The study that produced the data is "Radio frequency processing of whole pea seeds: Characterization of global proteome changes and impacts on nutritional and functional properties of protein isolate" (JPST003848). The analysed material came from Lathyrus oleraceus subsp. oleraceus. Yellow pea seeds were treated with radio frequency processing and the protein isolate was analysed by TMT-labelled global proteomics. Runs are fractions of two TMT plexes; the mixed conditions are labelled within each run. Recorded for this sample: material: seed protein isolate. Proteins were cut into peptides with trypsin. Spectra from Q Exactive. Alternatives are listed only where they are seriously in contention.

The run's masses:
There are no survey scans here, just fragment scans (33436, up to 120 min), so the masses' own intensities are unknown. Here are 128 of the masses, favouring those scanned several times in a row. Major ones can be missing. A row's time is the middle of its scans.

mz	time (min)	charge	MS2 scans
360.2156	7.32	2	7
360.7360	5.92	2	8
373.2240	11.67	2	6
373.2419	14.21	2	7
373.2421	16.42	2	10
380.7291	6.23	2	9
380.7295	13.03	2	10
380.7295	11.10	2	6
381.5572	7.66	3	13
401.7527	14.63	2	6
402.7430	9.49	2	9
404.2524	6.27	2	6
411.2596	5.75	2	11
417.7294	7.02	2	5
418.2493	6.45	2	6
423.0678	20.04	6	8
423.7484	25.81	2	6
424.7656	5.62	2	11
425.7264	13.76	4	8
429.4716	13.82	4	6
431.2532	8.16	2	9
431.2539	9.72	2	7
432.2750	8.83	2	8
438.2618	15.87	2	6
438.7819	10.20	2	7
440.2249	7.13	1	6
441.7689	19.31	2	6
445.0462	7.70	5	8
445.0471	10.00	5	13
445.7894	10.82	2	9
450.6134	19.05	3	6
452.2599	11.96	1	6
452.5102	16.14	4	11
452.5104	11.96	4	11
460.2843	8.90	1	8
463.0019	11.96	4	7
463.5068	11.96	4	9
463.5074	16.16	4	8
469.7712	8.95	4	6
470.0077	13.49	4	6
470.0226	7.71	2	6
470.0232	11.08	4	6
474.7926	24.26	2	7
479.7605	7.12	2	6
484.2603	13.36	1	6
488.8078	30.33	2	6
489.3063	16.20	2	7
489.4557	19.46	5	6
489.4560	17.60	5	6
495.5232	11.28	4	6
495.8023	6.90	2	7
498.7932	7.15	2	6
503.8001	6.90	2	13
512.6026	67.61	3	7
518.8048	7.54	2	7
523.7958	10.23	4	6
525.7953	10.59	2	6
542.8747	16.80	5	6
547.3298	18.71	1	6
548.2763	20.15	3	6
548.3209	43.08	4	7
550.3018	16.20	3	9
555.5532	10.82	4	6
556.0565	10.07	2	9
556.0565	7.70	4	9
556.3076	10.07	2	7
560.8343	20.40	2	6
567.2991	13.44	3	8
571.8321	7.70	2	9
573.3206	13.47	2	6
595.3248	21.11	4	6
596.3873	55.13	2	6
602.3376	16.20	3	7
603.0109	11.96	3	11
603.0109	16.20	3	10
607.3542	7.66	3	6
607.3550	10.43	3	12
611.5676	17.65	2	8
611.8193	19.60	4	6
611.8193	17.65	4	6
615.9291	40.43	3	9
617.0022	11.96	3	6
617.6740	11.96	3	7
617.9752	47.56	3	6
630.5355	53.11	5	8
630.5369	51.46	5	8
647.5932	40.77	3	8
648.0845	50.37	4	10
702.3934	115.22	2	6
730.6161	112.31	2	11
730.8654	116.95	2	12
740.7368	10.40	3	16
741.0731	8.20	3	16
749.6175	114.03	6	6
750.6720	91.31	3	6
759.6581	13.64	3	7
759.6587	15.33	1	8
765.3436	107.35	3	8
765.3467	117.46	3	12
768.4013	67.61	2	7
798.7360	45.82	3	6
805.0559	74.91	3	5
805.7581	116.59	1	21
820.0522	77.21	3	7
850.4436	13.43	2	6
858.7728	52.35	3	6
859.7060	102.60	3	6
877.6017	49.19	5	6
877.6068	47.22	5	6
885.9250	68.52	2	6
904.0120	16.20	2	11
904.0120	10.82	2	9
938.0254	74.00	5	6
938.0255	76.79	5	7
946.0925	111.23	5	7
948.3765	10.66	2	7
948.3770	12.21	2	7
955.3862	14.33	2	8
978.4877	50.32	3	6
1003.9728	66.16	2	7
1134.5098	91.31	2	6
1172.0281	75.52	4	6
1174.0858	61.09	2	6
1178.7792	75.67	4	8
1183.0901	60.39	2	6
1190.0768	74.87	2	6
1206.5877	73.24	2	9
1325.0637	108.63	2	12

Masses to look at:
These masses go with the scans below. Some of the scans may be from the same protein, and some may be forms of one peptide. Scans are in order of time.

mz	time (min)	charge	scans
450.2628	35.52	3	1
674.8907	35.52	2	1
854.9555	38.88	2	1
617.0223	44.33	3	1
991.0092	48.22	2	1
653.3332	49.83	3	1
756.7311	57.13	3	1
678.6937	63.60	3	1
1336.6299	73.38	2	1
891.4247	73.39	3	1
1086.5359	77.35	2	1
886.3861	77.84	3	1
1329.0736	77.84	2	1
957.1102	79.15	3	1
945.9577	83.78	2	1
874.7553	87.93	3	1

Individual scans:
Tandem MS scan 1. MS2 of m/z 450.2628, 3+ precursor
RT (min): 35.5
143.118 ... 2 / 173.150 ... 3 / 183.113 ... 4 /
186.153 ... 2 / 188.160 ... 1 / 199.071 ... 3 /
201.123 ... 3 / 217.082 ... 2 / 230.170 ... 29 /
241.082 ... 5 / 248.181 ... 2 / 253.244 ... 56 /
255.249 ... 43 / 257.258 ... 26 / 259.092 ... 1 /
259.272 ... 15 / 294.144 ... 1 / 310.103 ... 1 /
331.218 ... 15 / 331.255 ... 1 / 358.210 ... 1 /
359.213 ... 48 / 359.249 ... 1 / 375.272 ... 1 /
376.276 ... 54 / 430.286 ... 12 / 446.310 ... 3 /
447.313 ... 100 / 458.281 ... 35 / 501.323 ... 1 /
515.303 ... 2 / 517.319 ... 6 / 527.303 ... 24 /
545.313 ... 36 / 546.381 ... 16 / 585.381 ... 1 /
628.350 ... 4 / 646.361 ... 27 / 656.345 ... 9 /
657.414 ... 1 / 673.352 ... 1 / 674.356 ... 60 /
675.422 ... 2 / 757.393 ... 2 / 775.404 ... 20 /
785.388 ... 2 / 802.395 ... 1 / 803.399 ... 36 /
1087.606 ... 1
Best candidate: (+229.16)-EVSEEVAK(+229.16), probability 99%
Fragment annotation:
  199.071 internal SE-H2O
  217.082 internal SE
  230.170 tag ion
  241.082 internal EE-H2O
  259.092 internal EE
  331.218 a1
  359.213 b1
  359.249 y1-NH3
  376.276 y1
  430.286 a2
  447.313 y2
  458.281 b2
  517.319 a3
  527.303 b3-H2O
  545.313 b3
  546.381 y3
  646.361 a4
  656.345 b4-H2O
  657.414 y4-H2O
  674.356 b4
  675.422 y4
  775.404 a5
  785.388 b5-H2O
  803.399 b5

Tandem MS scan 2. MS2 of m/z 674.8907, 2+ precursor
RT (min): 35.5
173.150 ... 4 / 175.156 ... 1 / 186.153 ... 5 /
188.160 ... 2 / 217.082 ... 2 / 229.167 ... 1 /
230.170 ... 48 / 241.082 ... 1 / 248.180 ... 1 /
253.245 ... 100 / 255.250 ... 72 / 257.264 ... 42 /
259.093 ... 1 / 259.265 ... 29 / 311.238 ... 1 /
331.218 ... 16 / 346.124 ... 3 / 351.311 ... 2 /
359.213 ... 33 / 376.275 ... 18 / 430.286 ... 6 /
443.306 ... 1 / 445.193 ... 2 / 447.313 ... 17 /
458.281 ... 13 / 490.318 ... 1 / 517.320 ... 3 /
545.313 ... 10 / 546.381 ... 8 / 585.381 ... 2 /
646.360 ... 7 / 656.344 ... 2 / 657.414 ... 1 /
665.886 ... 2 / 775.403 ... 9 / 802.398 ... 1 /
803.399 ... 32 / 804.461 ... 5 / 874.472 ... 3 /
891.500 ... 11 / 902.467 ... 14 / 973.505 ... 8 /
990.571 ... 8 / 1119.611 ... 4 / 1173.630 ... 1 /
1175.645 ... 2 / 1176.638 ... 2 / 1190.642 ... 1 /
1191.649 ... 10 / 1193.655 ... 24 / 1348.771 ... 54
Same neutral mass as scan 1, at another charge and at about the same time. Shared peaks include scan 1's b1, b2, b3, b5, y1, y2 and y3.
Best candidate: (+229.16)-EVSEEVAK(+229.16), probability 99%
Fragment annotation:
  230.170 tag ion
  331.218 a1
  346.124 internal SEE
  359.213 b1
  376.275 y1
  430.286 a2
  445.193 internal VSEE
  447.313 y2
  458.281 b2
  517.320 a3
  545.313 b3
  546.381 y3
  656.344 b4-H2O
  657.414 y4-H2O
  665.886 prec-H2O++
  775.403 a5
  803.399 b5
  804.461 y5
  874.472 y6-NH3
  891.500 y6
  902.467 b6
  973.505 b7
  990.571 y7
  1348.771 prec

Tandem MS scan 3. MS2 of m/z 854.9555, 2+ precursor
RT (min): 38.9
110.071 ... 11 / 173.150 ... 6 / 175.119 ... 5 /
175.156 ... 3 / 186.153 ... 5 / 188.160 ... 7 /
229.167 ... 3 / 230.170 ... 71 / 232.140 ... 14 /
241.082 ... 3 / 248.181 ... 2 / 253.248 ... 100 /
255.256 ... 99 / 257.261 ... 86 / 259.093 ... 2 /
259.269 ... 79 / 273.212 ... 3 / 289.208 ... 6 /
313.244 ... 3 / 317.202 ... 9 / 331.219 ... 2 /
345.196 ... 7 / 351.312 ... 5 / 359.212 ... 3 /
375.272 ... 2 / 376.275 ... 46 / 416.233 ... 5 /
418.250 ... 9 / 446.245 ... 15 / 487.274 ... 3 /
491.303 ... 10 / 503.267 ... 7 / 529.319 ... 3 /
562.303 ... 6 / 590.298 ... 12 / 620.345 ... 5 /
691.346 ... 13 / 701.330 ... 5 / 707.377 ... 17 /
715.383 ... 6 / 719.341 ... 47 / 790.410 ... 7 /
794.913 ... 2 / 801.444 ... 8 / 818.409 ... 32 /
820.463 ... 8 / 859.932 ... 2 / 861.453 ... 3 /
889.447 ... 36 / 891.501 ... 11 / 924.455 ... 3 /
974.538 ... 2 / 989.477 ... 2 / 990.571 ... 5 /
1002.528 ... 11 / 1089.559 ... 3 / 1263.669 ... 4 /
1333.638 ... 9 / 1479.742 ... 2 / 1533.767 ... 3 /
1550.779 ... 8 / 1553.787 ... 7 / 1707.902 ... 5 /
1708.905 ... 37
Best candidate: (+229.16)-SEGSEVAISEDK(+229.16), probability 99%
Fragment annotation:
  230.170 tag ion
  289.208 a1
  317.202 b1
  376.275 y1
  418.250 a2
  446.245 b2
  487.274 y7-NH3++
  491.303 y2
  503.267 b3
  562.303 a4
  590.298 b4
  620.345 y3
  691.346 a5
  701.330 b5-H2O
  707.377 y4
  719.341 b5
  790.410 a6
  818.409 b6
  820.463 y5
  861.453 a7
  889.447 b7
  891.501 y6
  974.538 a8
  990.571 y7
  1002.528 b8
  1089.559 b9
  1263.669 y10
  1333.638 b11
  1708.905 prec

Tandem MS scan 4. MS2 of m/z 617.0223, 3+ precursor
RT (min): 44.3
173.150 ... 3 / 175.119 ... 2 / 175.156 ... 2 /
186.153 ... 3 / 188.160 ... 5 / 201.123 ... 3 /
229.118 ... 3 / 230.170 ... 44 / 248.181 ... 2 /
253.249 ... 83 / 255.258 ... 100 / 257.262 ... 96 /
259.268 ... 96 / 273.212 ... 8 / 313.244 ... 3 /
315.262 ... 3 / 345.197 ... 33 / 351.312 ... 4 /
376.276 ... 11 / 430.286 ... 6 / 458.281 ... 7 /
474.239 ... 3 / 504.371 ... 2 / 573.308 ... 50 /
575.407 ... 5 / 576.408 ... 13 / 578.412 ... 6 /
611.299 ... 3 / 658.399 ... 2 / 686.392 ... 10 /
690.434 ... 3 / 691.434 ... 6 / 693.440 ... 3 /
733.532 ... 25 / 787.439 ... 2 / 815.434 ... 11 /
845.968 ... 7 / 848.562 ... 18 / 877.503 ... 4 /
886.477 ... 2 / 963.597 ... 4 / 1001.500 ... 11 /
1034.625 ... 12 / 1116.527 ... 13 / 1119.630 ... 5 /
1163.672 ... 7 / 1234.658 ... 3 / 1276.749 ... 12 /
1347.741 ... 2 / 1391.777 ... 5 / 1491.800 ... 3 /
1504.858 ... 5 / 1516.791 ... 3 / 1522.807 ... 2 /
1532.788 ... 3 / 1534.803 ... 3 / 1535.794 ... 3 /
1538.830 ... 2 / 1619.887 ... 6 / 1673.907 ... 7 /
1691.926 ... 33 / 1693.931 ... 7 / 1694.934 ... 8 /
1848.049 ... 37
Best candidate: (+229.16)-DIDIEADDK(+229.16)K(+229.16), probability 75%
Fragment annotation:
  230.170 tag ion
  345.197 b1
  376.276 y1
  430.286 a2
  458.281 b2
  573.308 b3
  658.399 a4
  686.392 b4
  733.532 y2
  787.439 a5
  815.434 b5
  848.562 y3
  886.477 b6
  1001.500 b7
  1034.625 y5
  1116.527 b8
  1163.672 y6
  1276.749 y7
  1391.777 y8
  1504.858 y9

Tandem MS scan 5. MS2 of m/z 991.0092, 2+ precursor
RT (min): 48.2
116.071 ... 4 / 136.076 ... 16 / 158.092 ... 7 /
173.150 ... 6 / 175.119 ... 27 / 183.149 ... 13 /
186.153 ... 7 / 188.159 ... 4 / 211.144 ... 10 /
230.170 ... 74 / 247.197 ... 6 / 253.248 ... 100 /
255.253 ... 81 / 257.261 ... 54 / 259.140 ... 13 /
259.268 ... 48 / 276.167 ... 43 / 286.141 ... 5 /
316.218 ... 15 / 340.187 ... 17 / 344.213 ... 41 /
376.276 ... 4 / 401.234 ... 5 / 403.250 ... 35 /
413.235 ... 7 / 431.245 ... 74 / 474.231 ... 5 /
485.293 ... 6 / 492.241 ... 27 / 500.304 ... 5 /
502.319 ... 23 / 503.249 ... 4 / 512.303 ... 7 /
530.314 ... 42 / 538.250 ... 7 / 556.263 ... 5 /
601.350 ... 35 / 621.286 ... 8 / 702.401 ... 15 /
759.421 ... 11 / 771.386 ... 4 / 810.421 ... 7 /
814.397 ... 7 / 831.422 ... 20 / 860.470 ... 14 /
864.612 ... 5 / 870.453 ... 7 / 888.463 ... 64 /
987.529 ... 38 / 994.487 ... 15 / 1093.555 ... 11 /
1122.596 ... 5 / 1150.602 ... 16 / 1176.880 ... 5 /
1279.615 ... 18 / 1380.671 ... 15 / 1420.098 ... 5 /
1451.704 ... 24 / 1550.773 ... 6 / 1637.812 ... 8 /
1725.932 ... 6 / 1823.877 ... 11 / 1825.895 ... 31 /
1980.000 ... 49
Best candidate: (+229.16)-NSVATGEVYPLESETR, probability 99%
Fragment annotation:
  136.076 Imm-Y
  158.092 y1-NH3
  175.119 y1
  183.149 internal PL-CO
  211.144 internal PL
  230.170 tag ion
  259.140 y2-NH3
  276.167 y2
  286.141 internal GEV
  316.218 a1
  340.187 internal PLE
  344.213 b1
  403.250 a2
  413.235 b2-H2O
  431.245 b2
  474.231 y4-H2O
  492.241 y4
  502.319 a3
  503.249 internal YPLE
  512.303 b3-H2O
  530.314 b3
  556.263 internal PLESE
  601.350 b4
  621.286 y5
  702.401 b5
  759.421 b6
  814.397 y7-NH3
  831.422 y7
  860.470 a7
  870.453 b7-H2O
  888.463 b7
  987.529 b8
  994.487 y8
  1093.555 y9
  1122.596 a9
  1150.602 b9
  1279.615 y11
  1380.671 y12
  1451.704 y13
  1550.773 y14
  1637.812 y15

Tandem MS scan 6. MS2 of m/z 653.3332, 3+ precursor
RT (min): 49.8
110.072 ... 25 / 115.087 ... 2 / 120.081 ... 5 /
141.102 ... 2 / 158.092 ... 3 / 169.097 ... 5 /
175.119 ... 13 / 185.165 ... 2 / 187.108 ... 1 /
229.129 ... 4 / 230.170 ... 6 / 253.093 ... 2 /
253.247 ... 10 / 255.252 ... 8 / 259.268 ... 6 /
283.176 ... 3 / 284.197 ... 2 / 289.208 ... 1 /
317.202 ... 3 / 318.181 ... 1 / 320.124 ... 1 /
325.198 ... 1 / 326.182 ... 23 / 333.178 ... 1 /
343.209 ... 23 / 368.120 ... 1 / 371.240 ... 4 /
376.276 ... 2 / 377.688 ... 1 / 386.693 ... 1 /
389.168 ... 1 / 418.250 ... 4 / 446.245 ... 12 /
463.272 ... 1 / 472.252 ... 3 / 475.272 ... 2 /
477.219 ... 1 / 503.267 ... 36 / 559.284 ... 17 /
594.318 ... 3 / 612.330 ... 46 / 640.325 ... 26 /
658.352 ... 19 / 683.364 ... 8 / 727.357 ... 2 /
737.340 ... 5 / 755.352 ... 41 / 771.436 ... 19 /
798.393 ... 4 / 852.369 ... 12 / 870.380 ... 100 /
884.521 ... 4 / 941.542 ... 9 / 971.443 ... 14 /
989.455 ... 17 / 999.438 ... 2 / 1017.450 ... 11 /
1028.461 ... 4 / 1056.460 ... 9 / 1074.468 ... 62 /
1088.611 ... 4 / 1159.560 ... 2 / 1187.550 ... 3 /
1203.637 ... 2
Best candidate: (+229.16)-SEGHDDFGLLVSEPAR, probability 99%
Fragment annotation:
  110.072 Imm-H
  120.081 Imm-F
  141.102 internal PA-CO
  158.092 y1-NH3
  169.097 internal PA
  175.119 y1
  187.108 internal VS
  229.129 y2-NH3
  230.170 tag ion
  253.093 internal HD
  284.197 internal GLL
  289.208 a1
  317.202 b1
  318.181 internal FGL
  320.124 internal DFG
  325.198 y3-H2O
  326.182 y3-NH3
  343.209 y3
  368.120 internal HDD
  418.250 a2
  446.245 b2
  472.252 y4
  475.272 a3
  503.267 b3
  559.284 y5
  612.330 a4
  640.325 b4
  658.352 y6
  727.357 a5
  737.340 b5-H2O
  755.352 b5
  771.436 y7
  852.369 b6-H2O
  870.380 b6
  884.521 y8
  941.542 y9
  989.455 a7
  999.438 b7-H2O
  1017.450 b7
  1056.460 b8-H2O
  1074.468 b8
  1088.611 y10
  1159.560 a9
  1187.550 b9
  1203.637 y11

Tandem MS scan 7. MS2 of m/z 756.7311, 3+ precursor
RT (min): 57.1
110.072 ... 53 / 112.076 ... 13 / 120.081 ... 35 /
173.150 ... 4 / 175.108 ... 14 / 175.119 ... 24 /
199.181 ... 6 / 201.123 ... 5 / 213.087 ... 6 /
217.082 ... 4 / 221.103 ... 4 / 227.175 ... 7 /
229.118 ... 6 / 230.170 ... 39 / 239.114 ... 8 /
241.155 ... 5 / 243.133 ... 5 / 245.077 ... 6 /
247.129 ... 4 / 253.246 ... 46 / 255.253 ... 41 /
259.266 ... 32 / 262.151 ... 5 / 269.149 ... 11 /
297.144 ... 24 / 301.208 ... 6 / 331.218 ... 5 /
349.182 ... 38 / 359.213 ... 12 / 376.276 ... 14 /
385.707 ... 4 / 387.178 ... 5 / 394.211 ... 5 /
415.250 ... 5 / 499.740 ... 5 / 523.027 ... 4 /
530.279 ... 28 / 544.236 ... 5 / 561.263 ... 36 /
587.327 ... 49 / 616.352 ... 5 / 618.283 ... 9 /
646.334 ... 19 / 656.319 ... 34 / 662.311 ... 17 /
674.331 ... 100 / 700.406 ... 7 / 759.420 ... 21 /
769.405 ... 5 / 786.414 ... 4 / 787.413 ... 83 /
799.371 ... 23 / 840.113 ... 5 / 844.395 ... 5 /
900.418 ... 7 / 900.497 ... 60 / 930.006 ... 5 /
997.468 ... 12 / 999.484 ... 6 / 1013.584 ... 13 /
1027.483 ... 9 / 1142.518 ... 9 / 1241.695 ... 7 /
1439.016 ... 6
Best candidate: (+229.16)-ANDGSILLIDEVHTPDSSR, probability 99%
Fragment annotation:
  110.072 Imm-H
  175.119 y1
  199.181 internal IL-CO
  201.123 internal SI
  213.087 internal PD
  217.082 internal DE-CO
  221.103 internal HT-H2O
  227.175 internal IL
  229.118 internal ID
  230.170 tag ion
  239.114 internal HT
  245.077 internal DE
  262.151 y2
  301.208 b1
  349.182 y3
  415.250 b2
  530.279 b3
  544.236 y5-NH3
  561.263 y5
  646.334 a5
  656.319 b5-H2O
  662.311 y6
  674.331 b5
  759.420 a6
  769.405 b6-H2O
  787.413 b6
  799.371 y7
  900.497 b7
  1013.584 b8
  1027.483 y9
  1142.518 y10
  1241.695 b10

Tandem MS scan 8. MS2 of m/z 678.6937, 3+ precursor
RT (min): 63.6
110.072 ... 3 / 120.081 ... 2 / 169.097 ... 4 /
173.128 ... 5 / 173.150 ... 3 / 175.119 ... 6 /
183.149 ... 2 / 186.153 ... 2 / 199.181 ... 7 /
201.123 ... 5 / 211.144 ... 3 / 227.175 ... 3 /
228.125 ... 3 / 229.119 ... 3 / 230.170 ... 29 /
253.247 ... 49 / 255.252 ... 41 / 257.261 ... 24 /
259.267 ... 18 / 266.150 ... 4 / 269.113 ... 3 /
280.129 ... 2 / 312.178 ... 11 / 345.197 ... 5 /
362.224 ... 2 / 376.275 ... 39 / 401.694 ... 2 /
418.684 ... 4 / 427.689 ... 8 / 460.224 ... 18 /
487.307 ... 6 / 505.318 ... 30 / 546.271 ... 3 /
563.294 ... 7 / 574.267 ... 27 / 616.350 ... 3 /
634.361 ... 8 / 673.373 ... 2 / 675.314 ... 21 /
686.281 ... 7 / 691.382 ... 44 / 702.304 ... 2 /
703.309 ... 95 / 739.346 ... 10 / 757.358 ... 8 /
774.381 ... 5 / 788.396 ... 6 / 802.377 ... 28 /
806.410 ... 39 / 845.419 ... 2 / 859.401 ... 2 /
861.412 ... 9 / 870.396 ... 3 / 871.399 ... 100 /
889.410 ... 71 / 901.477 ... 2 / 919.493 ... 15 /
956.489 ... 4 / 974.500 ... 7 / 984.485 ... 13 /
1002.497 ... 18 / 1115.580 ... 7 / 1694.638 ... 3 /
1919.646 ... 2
Best candidate: (+229.16)-DDNEVSILIDGEEK(+229.16), probability 99%
Fragment annotation:
  173.128 internal SI-CO
  199.181 internal IL-CO
  201.123 internal SI
  227.175 internal IL
  229.119 internal EV
  230.170 tag ion
  345.197 b1
  376.275 y1
  460.224 b2
  487.307 y2-H2O
  505.318 y2
  546.271 a3
  574.267 b3
  616.350 y3-H2O
  634.361 y3
  673.373 y4-H2O
  675.314 a4
  686.281 b4-NH3
  691.382 y4
  703.309 b4
  774.381 a5
  788.396 y5-H2O
  802.377 b5
  806.410 y5
  861.412 a6
  871.399 b6-H2O
  889.410 b6
  901.477 y6-H2O
  919.493 y6
  974.500 a7
  984.485 b7-H2O
  1002.497 b7
  1115.580 b8

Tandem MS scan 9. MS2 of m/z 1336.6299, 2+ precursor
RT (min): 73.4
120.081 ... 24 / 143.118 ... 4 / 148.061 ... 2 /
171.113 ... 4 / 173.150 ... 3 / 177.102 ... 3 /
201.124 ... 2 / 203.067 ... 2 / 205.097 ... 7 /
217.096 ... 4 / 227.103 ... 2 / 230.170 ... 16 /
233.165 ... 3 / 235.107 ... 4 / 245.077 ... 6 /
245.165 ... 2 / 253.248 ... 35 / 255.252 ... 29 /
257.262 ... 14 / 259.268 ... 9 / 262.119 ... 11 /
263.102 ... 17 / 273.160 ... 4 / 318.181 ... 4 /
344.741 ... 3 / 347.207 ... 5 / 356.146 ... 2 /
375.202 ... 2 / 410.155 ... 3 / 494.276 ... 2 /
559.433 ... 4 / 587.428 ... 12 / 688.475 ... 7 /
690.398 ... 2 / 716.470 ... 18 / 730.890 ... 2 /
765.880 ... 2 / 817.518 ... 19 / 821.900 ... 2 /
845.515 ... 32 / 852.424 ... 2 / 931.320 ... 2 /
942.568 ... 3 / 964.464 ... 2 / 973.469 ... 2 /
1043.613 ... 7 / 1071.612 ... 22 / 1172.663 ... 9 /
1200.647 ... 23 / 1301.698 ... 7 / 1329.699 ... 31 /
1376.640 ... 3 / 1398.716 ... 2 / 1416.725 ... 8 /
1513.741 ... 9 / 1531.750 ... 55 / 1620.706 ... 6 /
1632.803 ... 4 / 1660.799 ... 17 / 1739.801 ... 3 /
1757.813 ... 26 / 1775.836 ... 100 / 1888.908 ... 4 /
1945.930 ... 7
Best candidate: (+229.16)-K(+229.16)EEPEEESDEDIGFGLFDE, probability 99%
Fragment annotation:
  120.081 Imm-F
  143.118 internal IG-CO
  148.061 y1
  171.113 internal IG
  177.102 internal GF-CO
  203.067 internal SD
  205.097 internal GF
  227.103 internal EP
  230.170 tag ion
  235.107 internal FD-CO
  245.077 y2-H2O
  262.119 internal GFG
  263.102 internal FD
  318.181 internal IGF
  356.146 internal EEP
  375.202 internal IGFG
  410.155 y3
  559.433 a1
  587.428 b1
  688.475 a2
  716.470 b2
  817.518 a3
  821.900 b10-H2O++
  845.515 b3
  942.568 b4
  964.464 b13-H2O++
  973.469 b13++
  1043.613 a5
  1071.612 b5
  1172.663 a6
  1200.647 b6
  1301.698 a7
  1329.699 b7
  1398.716 b8-H2O
  1416.725 b8
  1513.741 b9-H2O
  1531.750 b9
  1632.803 a10
  1660.799 b10
  1757.813 b11-H2O
  1775.836 b11
  1888.908 b12
  1945.930 b13

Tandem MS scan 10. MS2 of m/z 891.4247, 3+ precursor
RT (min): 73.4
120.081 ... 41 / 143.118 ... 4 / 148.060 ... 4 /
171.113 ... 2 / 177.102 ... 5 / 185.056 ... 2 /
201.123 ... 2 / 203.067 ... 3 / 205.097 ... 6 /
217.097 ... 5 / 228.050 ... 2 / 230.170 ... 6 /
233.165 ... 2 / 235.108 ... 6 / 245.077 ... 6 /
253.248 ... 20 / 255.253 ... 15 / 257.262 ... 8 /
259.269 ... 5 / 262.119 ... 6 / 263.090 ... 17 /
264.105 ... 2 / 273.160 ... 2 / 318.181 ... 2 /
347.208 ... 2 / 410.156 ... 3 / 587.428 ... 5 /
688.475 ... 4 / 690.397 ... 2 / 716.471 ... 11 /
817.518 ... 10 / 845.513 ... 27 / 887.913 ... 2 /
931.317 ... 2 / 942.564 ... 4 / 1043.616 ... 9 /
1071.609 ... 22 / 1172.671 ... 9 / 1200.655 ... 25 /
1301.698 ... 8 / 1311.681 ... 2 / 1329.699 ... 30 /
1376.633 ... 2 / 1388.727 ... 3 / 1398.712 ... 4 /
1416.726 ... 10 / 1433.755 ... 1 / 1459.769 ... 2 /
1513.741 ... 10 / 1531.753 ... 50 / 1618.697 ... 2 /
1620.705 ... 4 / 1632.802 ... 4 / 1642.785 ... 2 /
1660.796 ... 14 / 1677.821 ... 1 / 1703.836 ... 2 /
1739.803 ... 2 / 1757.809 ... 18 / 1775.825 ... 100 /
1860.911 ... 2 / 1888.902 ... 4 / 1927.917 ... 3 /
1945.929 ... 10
The same neutral mass as scan 9, at another charge and at about the same time. Shared peaks include that scan's b8, b9, b10, b11, b12, b13, y1 and y3.
Best candidate: (+229.16)-K(+229.16)EEPEEESDEDIGFGLFDE, probability 99%
Fragment annotation:
  120.081 Imm-F
  143.118 internal IG-CO
  148.060 y1
  171.113 internal IG
  177.102 internal GF-CO
  185.056 internal SD-H2O
  203.067 internal SD
  205.097 internal GF
  230.170 tag ion
  245.077 y2-H2O
  262.119 internal GFG
  263.090 y2
  318.181 internal IGF
  410.156 y3
  587.428 b1
  688.475 a2
  716.471 b2
  817.518 a3
  845.513 b3
  942.564 b4
  1043.616 a5
  1071.609 b5
  1200.655 b6
  1301.698 a7
  1311.681 b7-H2O
  1329.699 b7
  1388.727 a8
  1398.712 b8-H2O
  1416.726 b8
  1513.741 b9-H2O
  1531.753 b9
  1632.802 a10
  1642.785 b10-H2O
  1660.796 b10
  1757.809 b11-H2O
  1775.825 b11
  1860.911 a12
  1888.902 b12
  1927.917 b13-H2O
  1945.929 b13

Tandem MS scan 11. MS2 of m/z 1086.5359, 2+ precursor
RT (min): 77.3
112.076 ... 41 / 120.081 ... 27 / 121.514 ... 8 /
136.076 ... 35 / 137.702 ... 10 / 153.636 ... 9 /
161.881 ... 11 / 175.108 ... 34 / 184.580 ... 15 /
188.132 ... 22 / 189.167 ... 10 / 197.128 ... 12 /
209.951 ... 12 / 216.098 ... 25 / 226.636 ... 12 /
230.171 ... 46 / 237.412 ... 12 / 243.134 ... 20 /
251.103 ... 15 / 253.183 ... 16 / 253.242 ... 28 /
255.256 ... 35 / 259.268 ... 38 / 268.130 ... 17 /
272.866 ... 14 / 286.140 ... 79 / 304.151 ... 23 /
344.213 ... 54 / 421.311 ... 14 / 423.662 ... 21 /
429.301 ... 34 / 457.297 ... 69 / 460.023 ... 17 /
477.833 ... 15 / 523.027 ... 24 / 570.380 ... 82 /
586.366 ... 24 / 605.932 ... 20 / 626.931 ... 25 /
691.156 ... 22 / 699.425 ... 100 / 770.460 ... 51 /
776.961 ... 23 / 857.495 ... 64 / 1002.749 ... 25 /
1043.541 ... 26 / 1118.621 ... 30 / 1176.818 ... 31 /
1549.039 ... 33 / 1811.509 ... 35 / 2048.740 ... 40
Best candidate: no peptide assigned

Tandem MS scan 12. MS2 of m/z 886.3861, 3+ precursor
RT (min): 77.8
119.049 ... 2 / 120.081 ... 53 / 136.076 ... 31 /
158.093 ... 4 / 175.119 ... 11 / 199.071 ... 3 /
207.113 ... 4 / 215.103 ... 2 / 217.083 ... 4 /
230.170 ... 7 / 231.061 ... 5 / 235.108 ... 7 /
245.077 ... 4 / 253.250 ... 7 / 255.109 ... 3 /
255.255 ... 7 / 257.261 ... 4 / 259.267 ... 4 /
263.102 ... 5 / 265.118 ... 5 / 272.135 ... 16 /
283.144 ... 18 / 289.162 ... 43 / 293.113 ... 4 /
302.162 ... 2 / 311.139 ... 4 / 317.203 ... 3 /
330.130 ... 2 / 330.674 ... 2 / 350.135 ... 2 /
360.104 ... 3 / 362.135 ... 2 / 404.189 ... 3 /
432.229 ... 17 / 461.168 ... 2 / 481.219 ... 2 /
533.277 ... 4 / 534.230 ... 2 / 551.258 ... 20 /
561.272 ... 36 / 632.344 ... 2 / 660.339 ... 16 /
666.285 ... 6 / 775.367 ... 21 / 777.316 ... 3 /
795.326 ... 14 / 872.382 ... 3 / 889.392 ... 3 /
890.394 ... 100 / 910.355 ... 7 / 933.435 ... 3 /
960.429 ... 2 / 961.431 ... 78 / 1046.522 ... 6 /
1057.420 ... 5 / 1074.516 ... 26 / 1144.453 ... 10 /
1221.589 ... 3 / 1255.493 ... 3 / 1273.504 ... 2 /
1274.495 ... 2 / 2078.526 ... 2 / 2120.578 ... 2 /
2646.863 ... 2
Best candidate: (+229.16)-SDEVDDAIFYESFDEDFDNR, probability 99%
Fragment annotation:
  120.081 Imm-F
  136.076 Imm-Y
  158.093 y1-NH3
  175.119 y1
  199.071 internal ES-H2O
  207.113 internal SF-CO
  215.103 internal VD
  217.083 internal ES
  230.170 tag ion
  231.061 internal DD
  235.108 internal SF
  245.077 internal DE
  263.102 internal FD
  265.118 internal YE-CO
  272.135 y2-NH3
  283.144 internal FY-CO
  289.162 y2
  293.113 internal YE
  311.139 internal FY
  317.203 b1
  330.130 internal VDD
  350.135 internal SFD
  360.104 internal DED
  404.189 y3
  432.229 b2
  533.277 a3
  534.230 y4-NH3
  551.258 y4
  561.272 b3
  632.344 a4
  660.339 b4
  666.285 y5
  775.367 b5
  777.316 y6-H2O
  795.326 y6
  872.382 b6-H2O
  890.394 b6
  910.355 y7
  933.435 a7
  961.431 b7
  1046.522 a8
  1057.420 y8
  1074.516 b8
  1144.453 y9
  1221.589 b9
  1255.493 y10-H2O
  1273.504 y10

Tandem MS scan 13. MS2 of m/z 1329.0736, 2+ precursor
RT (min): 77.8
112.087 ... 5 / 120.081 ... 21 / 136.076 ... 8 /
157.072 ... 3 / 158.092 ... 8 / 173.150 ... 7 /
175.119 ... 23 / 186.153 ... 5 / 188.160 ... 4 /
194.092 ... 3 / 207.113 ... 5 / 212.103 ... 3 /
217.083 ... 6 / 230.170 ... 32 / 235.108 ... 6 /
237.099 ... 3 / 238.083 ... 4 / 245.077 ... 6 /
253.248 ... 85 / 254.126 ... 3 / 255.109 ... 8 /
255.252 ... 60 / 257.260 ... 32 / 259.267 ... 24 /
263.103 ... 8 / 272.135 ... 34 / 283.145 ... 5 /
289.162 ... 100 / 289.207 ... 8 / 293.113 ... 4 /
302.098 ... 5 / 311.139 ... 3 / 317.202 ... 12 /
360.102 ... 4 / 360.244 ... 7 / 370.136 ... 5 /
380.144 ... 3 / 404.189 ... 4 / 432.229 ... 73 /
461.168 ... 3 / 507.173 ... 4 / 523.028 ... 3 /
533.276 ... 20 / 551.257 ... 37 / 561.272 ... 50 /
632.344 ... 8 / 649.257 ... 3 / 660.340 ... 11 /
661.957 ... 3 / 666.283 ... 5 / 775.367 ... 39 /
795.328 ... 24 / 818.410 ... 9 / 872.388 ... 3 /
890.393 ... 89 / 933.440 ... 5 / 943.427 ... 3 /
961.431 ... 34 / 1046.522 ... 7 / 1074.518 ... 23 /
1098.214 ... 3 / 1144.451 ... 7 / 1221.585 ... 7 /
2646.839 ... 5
Same neutral mass as scan 12, at another charge and at about the same time. The peaks in common include that scan's b9, y1, y2, y3, y4, y5, y6 and y9.
Best candidate: (+229.16)-SDEVDDAIFYESFDEDFDNR, probability 99%
Fragment annotation:
  112.087 Imm-R-NH3
  120.081 Imm-F
  136.076 Imm-Y
  158.092 y1-NH3
  175.119 y1
  207.113 internal SF-CO
  217.083 internal ES
  230.170 tag ion
  235.108 internal SF
  245.077 internal DE
  263.103 internal FD
  272.135 y2-NH3
  283.145 internal FY-CO
  289.162 y2
  289.207 a1
  293.113 internal YE
  302.098 internal DDA
  311.139 internal FY
  317.202 b1
  360.102 internal DED
  380.144 internal YES
  404.189 y3
  432.229 b2
  507.173 internal FDED
  533.276 a3
  551.257 y4
  561.272 b3
  632.344 a4
  649.257 y5-NH3
  660.340 b4
  666.283 y5
  775.367 b5
  795.328 y6
  872.388 b6-H2O
  890.393 b6
  933.440 a7
  943.427 b7-H2O
  961.431 b7
  1046.522 a8
  1074.518 b8
  1144.451 y9
  1221.585 b9

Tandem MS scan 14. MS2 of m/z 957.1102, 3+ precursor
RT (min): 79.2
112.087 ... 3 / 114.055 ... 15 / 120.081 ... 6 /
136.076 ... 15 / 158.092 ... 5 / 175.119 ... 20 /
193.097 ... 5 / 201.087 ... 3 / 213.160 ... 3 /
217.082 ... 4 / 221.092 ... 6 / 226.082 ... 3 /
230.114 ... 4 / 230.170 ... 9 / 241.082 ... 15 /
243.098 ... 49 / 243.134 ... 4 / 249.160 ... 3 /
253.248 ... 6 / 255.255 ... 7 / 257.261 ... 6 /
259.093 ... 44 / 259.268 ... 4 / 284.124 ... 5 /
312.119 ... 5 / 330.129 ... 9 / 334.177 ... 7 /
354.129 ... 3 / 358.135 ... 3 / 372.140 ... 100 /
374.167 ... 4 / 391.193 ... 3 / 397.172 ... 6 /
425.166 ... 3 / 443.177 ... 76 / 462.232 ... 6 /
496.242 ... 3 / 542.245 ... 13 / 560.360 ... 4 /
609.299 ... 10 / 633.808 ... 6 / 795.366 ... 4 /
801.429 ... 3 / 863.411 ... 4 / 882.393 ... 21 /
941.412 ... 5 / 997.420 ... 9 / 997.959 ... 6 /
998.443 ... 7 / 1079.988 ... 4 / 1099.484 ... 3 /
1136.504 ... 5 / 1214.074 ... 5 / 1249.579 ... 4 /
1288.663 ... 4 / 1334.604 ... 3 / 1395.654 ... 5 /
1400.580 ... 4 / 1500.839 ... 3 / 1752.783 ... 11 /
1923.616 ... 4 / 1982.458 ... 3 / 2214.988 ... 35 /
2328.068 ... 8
Best candidate: (+42.01)-AEEAVLGYLENNEEIRDSGEFASER, probability 99%
Fragment annotation:
  112.087 Imm-R-NH3
  114.055 b1
  120.081 Imm-F
  136.076 Imm-Y
  158.092 y1-NH3
  175.119 y1
  193.097 internal GY-CO
  201.087 internal EA
  213.160 internal VL
  217.082 internal SE
  221.092 internal GY
  241.082 internal EE-H2O
  243.098 b2
  243.134 internal LE
  259.093 internal EE
  312.119 internal EEA-H2O
  330.129 internal EEA
  334.177 internal LGY
  354.129 b3-H2O
  358.135 internal ENN
  372.140 b3
  374.167 y3-NH3
  391.193 y3
  425.166 b4-H2O
  443.177 b4
  462.232 y4
  542.245 b5
  609.299 y5
  633.808 y11++
  795.366 y7
  882.393 y8
  941.412 y16++
  997.420 y9
  997.959 y17++
  1099.484 y19-NH3++
  1136.504 y10-NH3
  1214.074 y21++
  1249.579 y22++
  1395.654 y12
  1752.783 y15
  2214.988 y19
  2328.068 y20

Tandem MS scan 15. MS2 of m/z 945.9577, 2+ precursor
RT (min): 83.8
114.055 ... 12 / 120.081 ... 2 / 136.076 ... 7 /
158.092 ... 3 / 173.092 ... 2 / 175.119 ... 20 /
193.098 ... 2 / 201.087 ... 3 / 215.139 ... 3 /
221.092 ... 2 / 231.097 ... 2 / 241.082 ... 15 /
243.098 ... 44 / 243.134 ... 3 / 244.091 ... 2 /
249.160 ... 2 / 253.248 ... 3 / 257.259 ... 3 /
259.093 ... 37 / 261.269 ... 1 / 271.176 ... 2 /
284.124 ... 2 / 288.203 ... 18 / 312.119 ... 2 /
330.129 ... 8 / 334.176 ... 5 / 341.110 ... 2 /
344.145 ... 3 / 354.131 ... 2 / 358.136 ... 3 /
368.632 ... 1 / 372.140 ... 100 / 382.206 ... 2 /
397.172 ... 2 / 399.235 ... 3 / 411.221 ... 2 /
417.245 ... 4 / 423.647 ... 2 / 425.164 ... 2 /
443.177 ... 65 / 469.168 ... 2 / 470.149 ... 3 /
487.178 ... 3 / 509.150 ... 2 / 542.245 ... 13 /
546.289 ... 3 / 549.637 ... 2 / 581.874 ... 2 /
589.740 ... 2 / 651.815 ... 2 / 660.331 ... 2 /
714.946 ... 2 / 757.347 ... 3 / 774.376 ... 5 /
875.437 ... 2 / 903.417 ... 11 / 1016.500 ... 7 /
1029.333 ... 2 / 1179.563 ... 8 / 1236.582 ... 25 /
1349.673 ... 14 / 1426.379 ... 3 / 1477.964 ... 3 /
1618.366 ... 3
Against scan 14, the neutral mass is about 978.41 Da lighter. The peaks in common include scan 14's b1, b2, b3, b4, b5 and y1. Shifted by that mass: that scan's y12 to 417.245 (y3 here), y15 to 774.376 (y6 here), y19 to 1236.582 (y10 here), y20 to 1349.673 (y11 here).
Best candidate: (+42.01)-AEEAVLGYLENNEEIR, probability 99%
Fragment annotation:
  114.055 b1
  136.076 Imm-Y
  158.092 y1-NH3
  173.092 internal EA-CO
  175.119 y1
  193.098 internal GY-CO
  201.087 internal EA
  215.139 internal LE-CO
  221.092 internal GY
  231.097 internal EE-CO
  241.082 internal EE-H2O
  243.098 b2
  243.134 internal LE
  244.091 internal EN
  259.093 internal EE
  271.176 y2-NH3
  288.203 y2
  312.119 internal EEA-H2O
  330.129 internal EEA
  334.176 internal LGY
  344.145 a3
  354.131 b3-H2O
  358.136 internal ENN
  372.140 b3
  399.235 y3-H2O
  417.245 y3
  425.164 b4-H2O
  443.177 b4
  487.178 internal ENNE
  542.245 b5
  546.289 y4
  660.331 y5
  757.347 y6-NH3
  774.376 y6
  903.417 y7
  1016.500 y8
  1179.563 y9
  1236.582 y10
  1349.673 y11

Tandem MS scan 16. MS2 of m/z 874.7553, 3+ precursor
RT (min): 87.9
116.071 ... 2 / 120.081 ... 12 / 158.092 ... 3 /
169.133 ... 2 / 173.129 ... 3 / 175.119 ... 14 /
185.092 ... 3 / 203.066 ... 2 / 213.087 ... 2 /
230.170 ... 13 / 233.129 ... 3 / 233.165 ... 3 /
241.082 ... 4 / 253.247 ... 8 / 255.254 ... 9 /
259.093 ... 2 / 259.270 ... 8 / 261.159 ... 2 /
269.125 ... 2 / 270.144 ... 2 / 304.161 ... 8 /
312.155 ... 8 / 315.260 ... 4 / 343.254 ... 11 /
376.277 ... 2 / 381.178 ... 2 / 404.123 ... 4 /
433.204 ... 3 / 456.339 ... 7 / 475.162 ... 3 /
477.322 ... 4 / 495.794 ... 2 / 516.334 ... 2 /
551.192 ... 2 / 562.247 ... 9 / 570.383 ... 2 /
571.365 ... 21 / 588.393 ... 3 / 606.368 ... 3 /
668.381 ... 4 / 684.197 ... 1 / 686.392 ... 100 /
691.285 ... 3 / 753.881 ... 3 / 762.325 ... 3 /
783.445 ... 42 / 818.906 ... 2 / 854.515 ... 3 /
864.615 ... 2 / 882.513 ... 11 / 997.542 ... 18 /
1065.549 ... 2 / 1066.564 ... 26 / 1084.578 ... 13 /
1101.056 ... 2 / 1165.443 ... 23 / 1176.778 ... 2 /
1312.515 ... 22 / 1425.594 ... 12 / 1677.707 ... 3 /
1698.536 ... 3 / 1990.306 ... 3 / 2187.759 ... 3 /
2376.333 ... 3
Best candidate: unknown

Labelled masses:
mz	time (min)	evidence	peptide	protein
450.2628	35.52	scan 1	(+229.16)-EVSEEVAK(+229.16)	60S acidic ribosomal protein P0 (A0A9D4Y705)
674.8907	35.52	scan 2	(+229.16)-EVSEEVAK(+229.16)	60S acidic ribosomal protein P0 (A0A9D4Y705)
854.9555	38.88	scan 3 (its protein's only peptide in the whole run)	(+229.16)-SEGSEVAISEDK(+229.16)	SHSP domain-containing protein (A0A9D4VZS2) (rests on one peptide)
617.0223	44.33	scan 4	(+229.16)-DIDIEADDK(+229.16)K(+229.16) (uncertain)	-
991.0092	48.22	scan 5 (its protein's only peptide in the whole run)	(+229.16)-NSVATGEVYPLESETR	3-isopropylmalate dehydratase (A0A9D5A355) (rests on one peptide)
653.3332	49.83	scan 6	(+229.16)-SEGHDDFGLLVSEPAR	Calnexin homolog (O82709)
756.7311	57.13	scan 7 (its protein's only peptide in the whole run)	(+229.16)-ANDGSILLIDEVHTPDSSR	Phosphoribosylaminoimidazole-succinocarboxamide synthase, chloroplastic (A0A9D4YDR9) (rests on one peptide)
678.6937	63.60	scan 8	(+229.16)-DDNEVSILIDGEEK(+229.16)	Calnexin homolog (O82709)
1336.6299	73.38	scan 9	(+229.16)-K(+229.16)EEPEEESDEDIGFGLFDE	60S acidic ribosomal protein P0 (A0A9D4Y705)
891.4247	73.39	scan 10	(+229.16)-K(+229.16)EEPEEESDEDIGFGLFDE	60S acidic ribosomal protein P0 (A0A9D4Y705)
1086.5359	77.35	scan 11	unlabelled	-
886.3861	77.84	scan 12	(+229.16)-SDEVDDAIFYESFDEDFDNR	Calnexin homolog (O82709)
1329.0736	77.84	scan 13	(+229.16)-SDEVDDAIFYESFDEDFDNR	Calnexin homolog (O82709)
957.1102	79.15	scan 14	(+42.01)-AEEAVLGYLENNEEIRDSGEFASER	phenylalanine--tRNA ligase (A0A9D4VRW7)
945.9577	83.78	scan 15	(+42.01)-AEEAVLGYLENNEEIR	phenylalanine--tRNA ligase (A0A9D4VRW7)
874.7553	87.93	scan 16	unlabelled	-

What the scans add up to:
- Scans 1, 2, 9 and 10: 2 peptides of 60S acidic ribosomal protein P0 (KIW84_021144, A0A9D4Y705). These scans cover residues 100-107 and 302-320 of its 320 residues.
- Scans 6, 8, 12 and 13: 3 peptides of Calnexin homolog (O82709). These scans cover residues 33-52, 70-85 and 199-212 of its 551 residues.
- Scans 14 and 15: 2 peptides of phenylalanine--tRNA ligase (KIW84_074277, A0A9D4VRW7). These scans cover residues 2-26 of its 488 residues.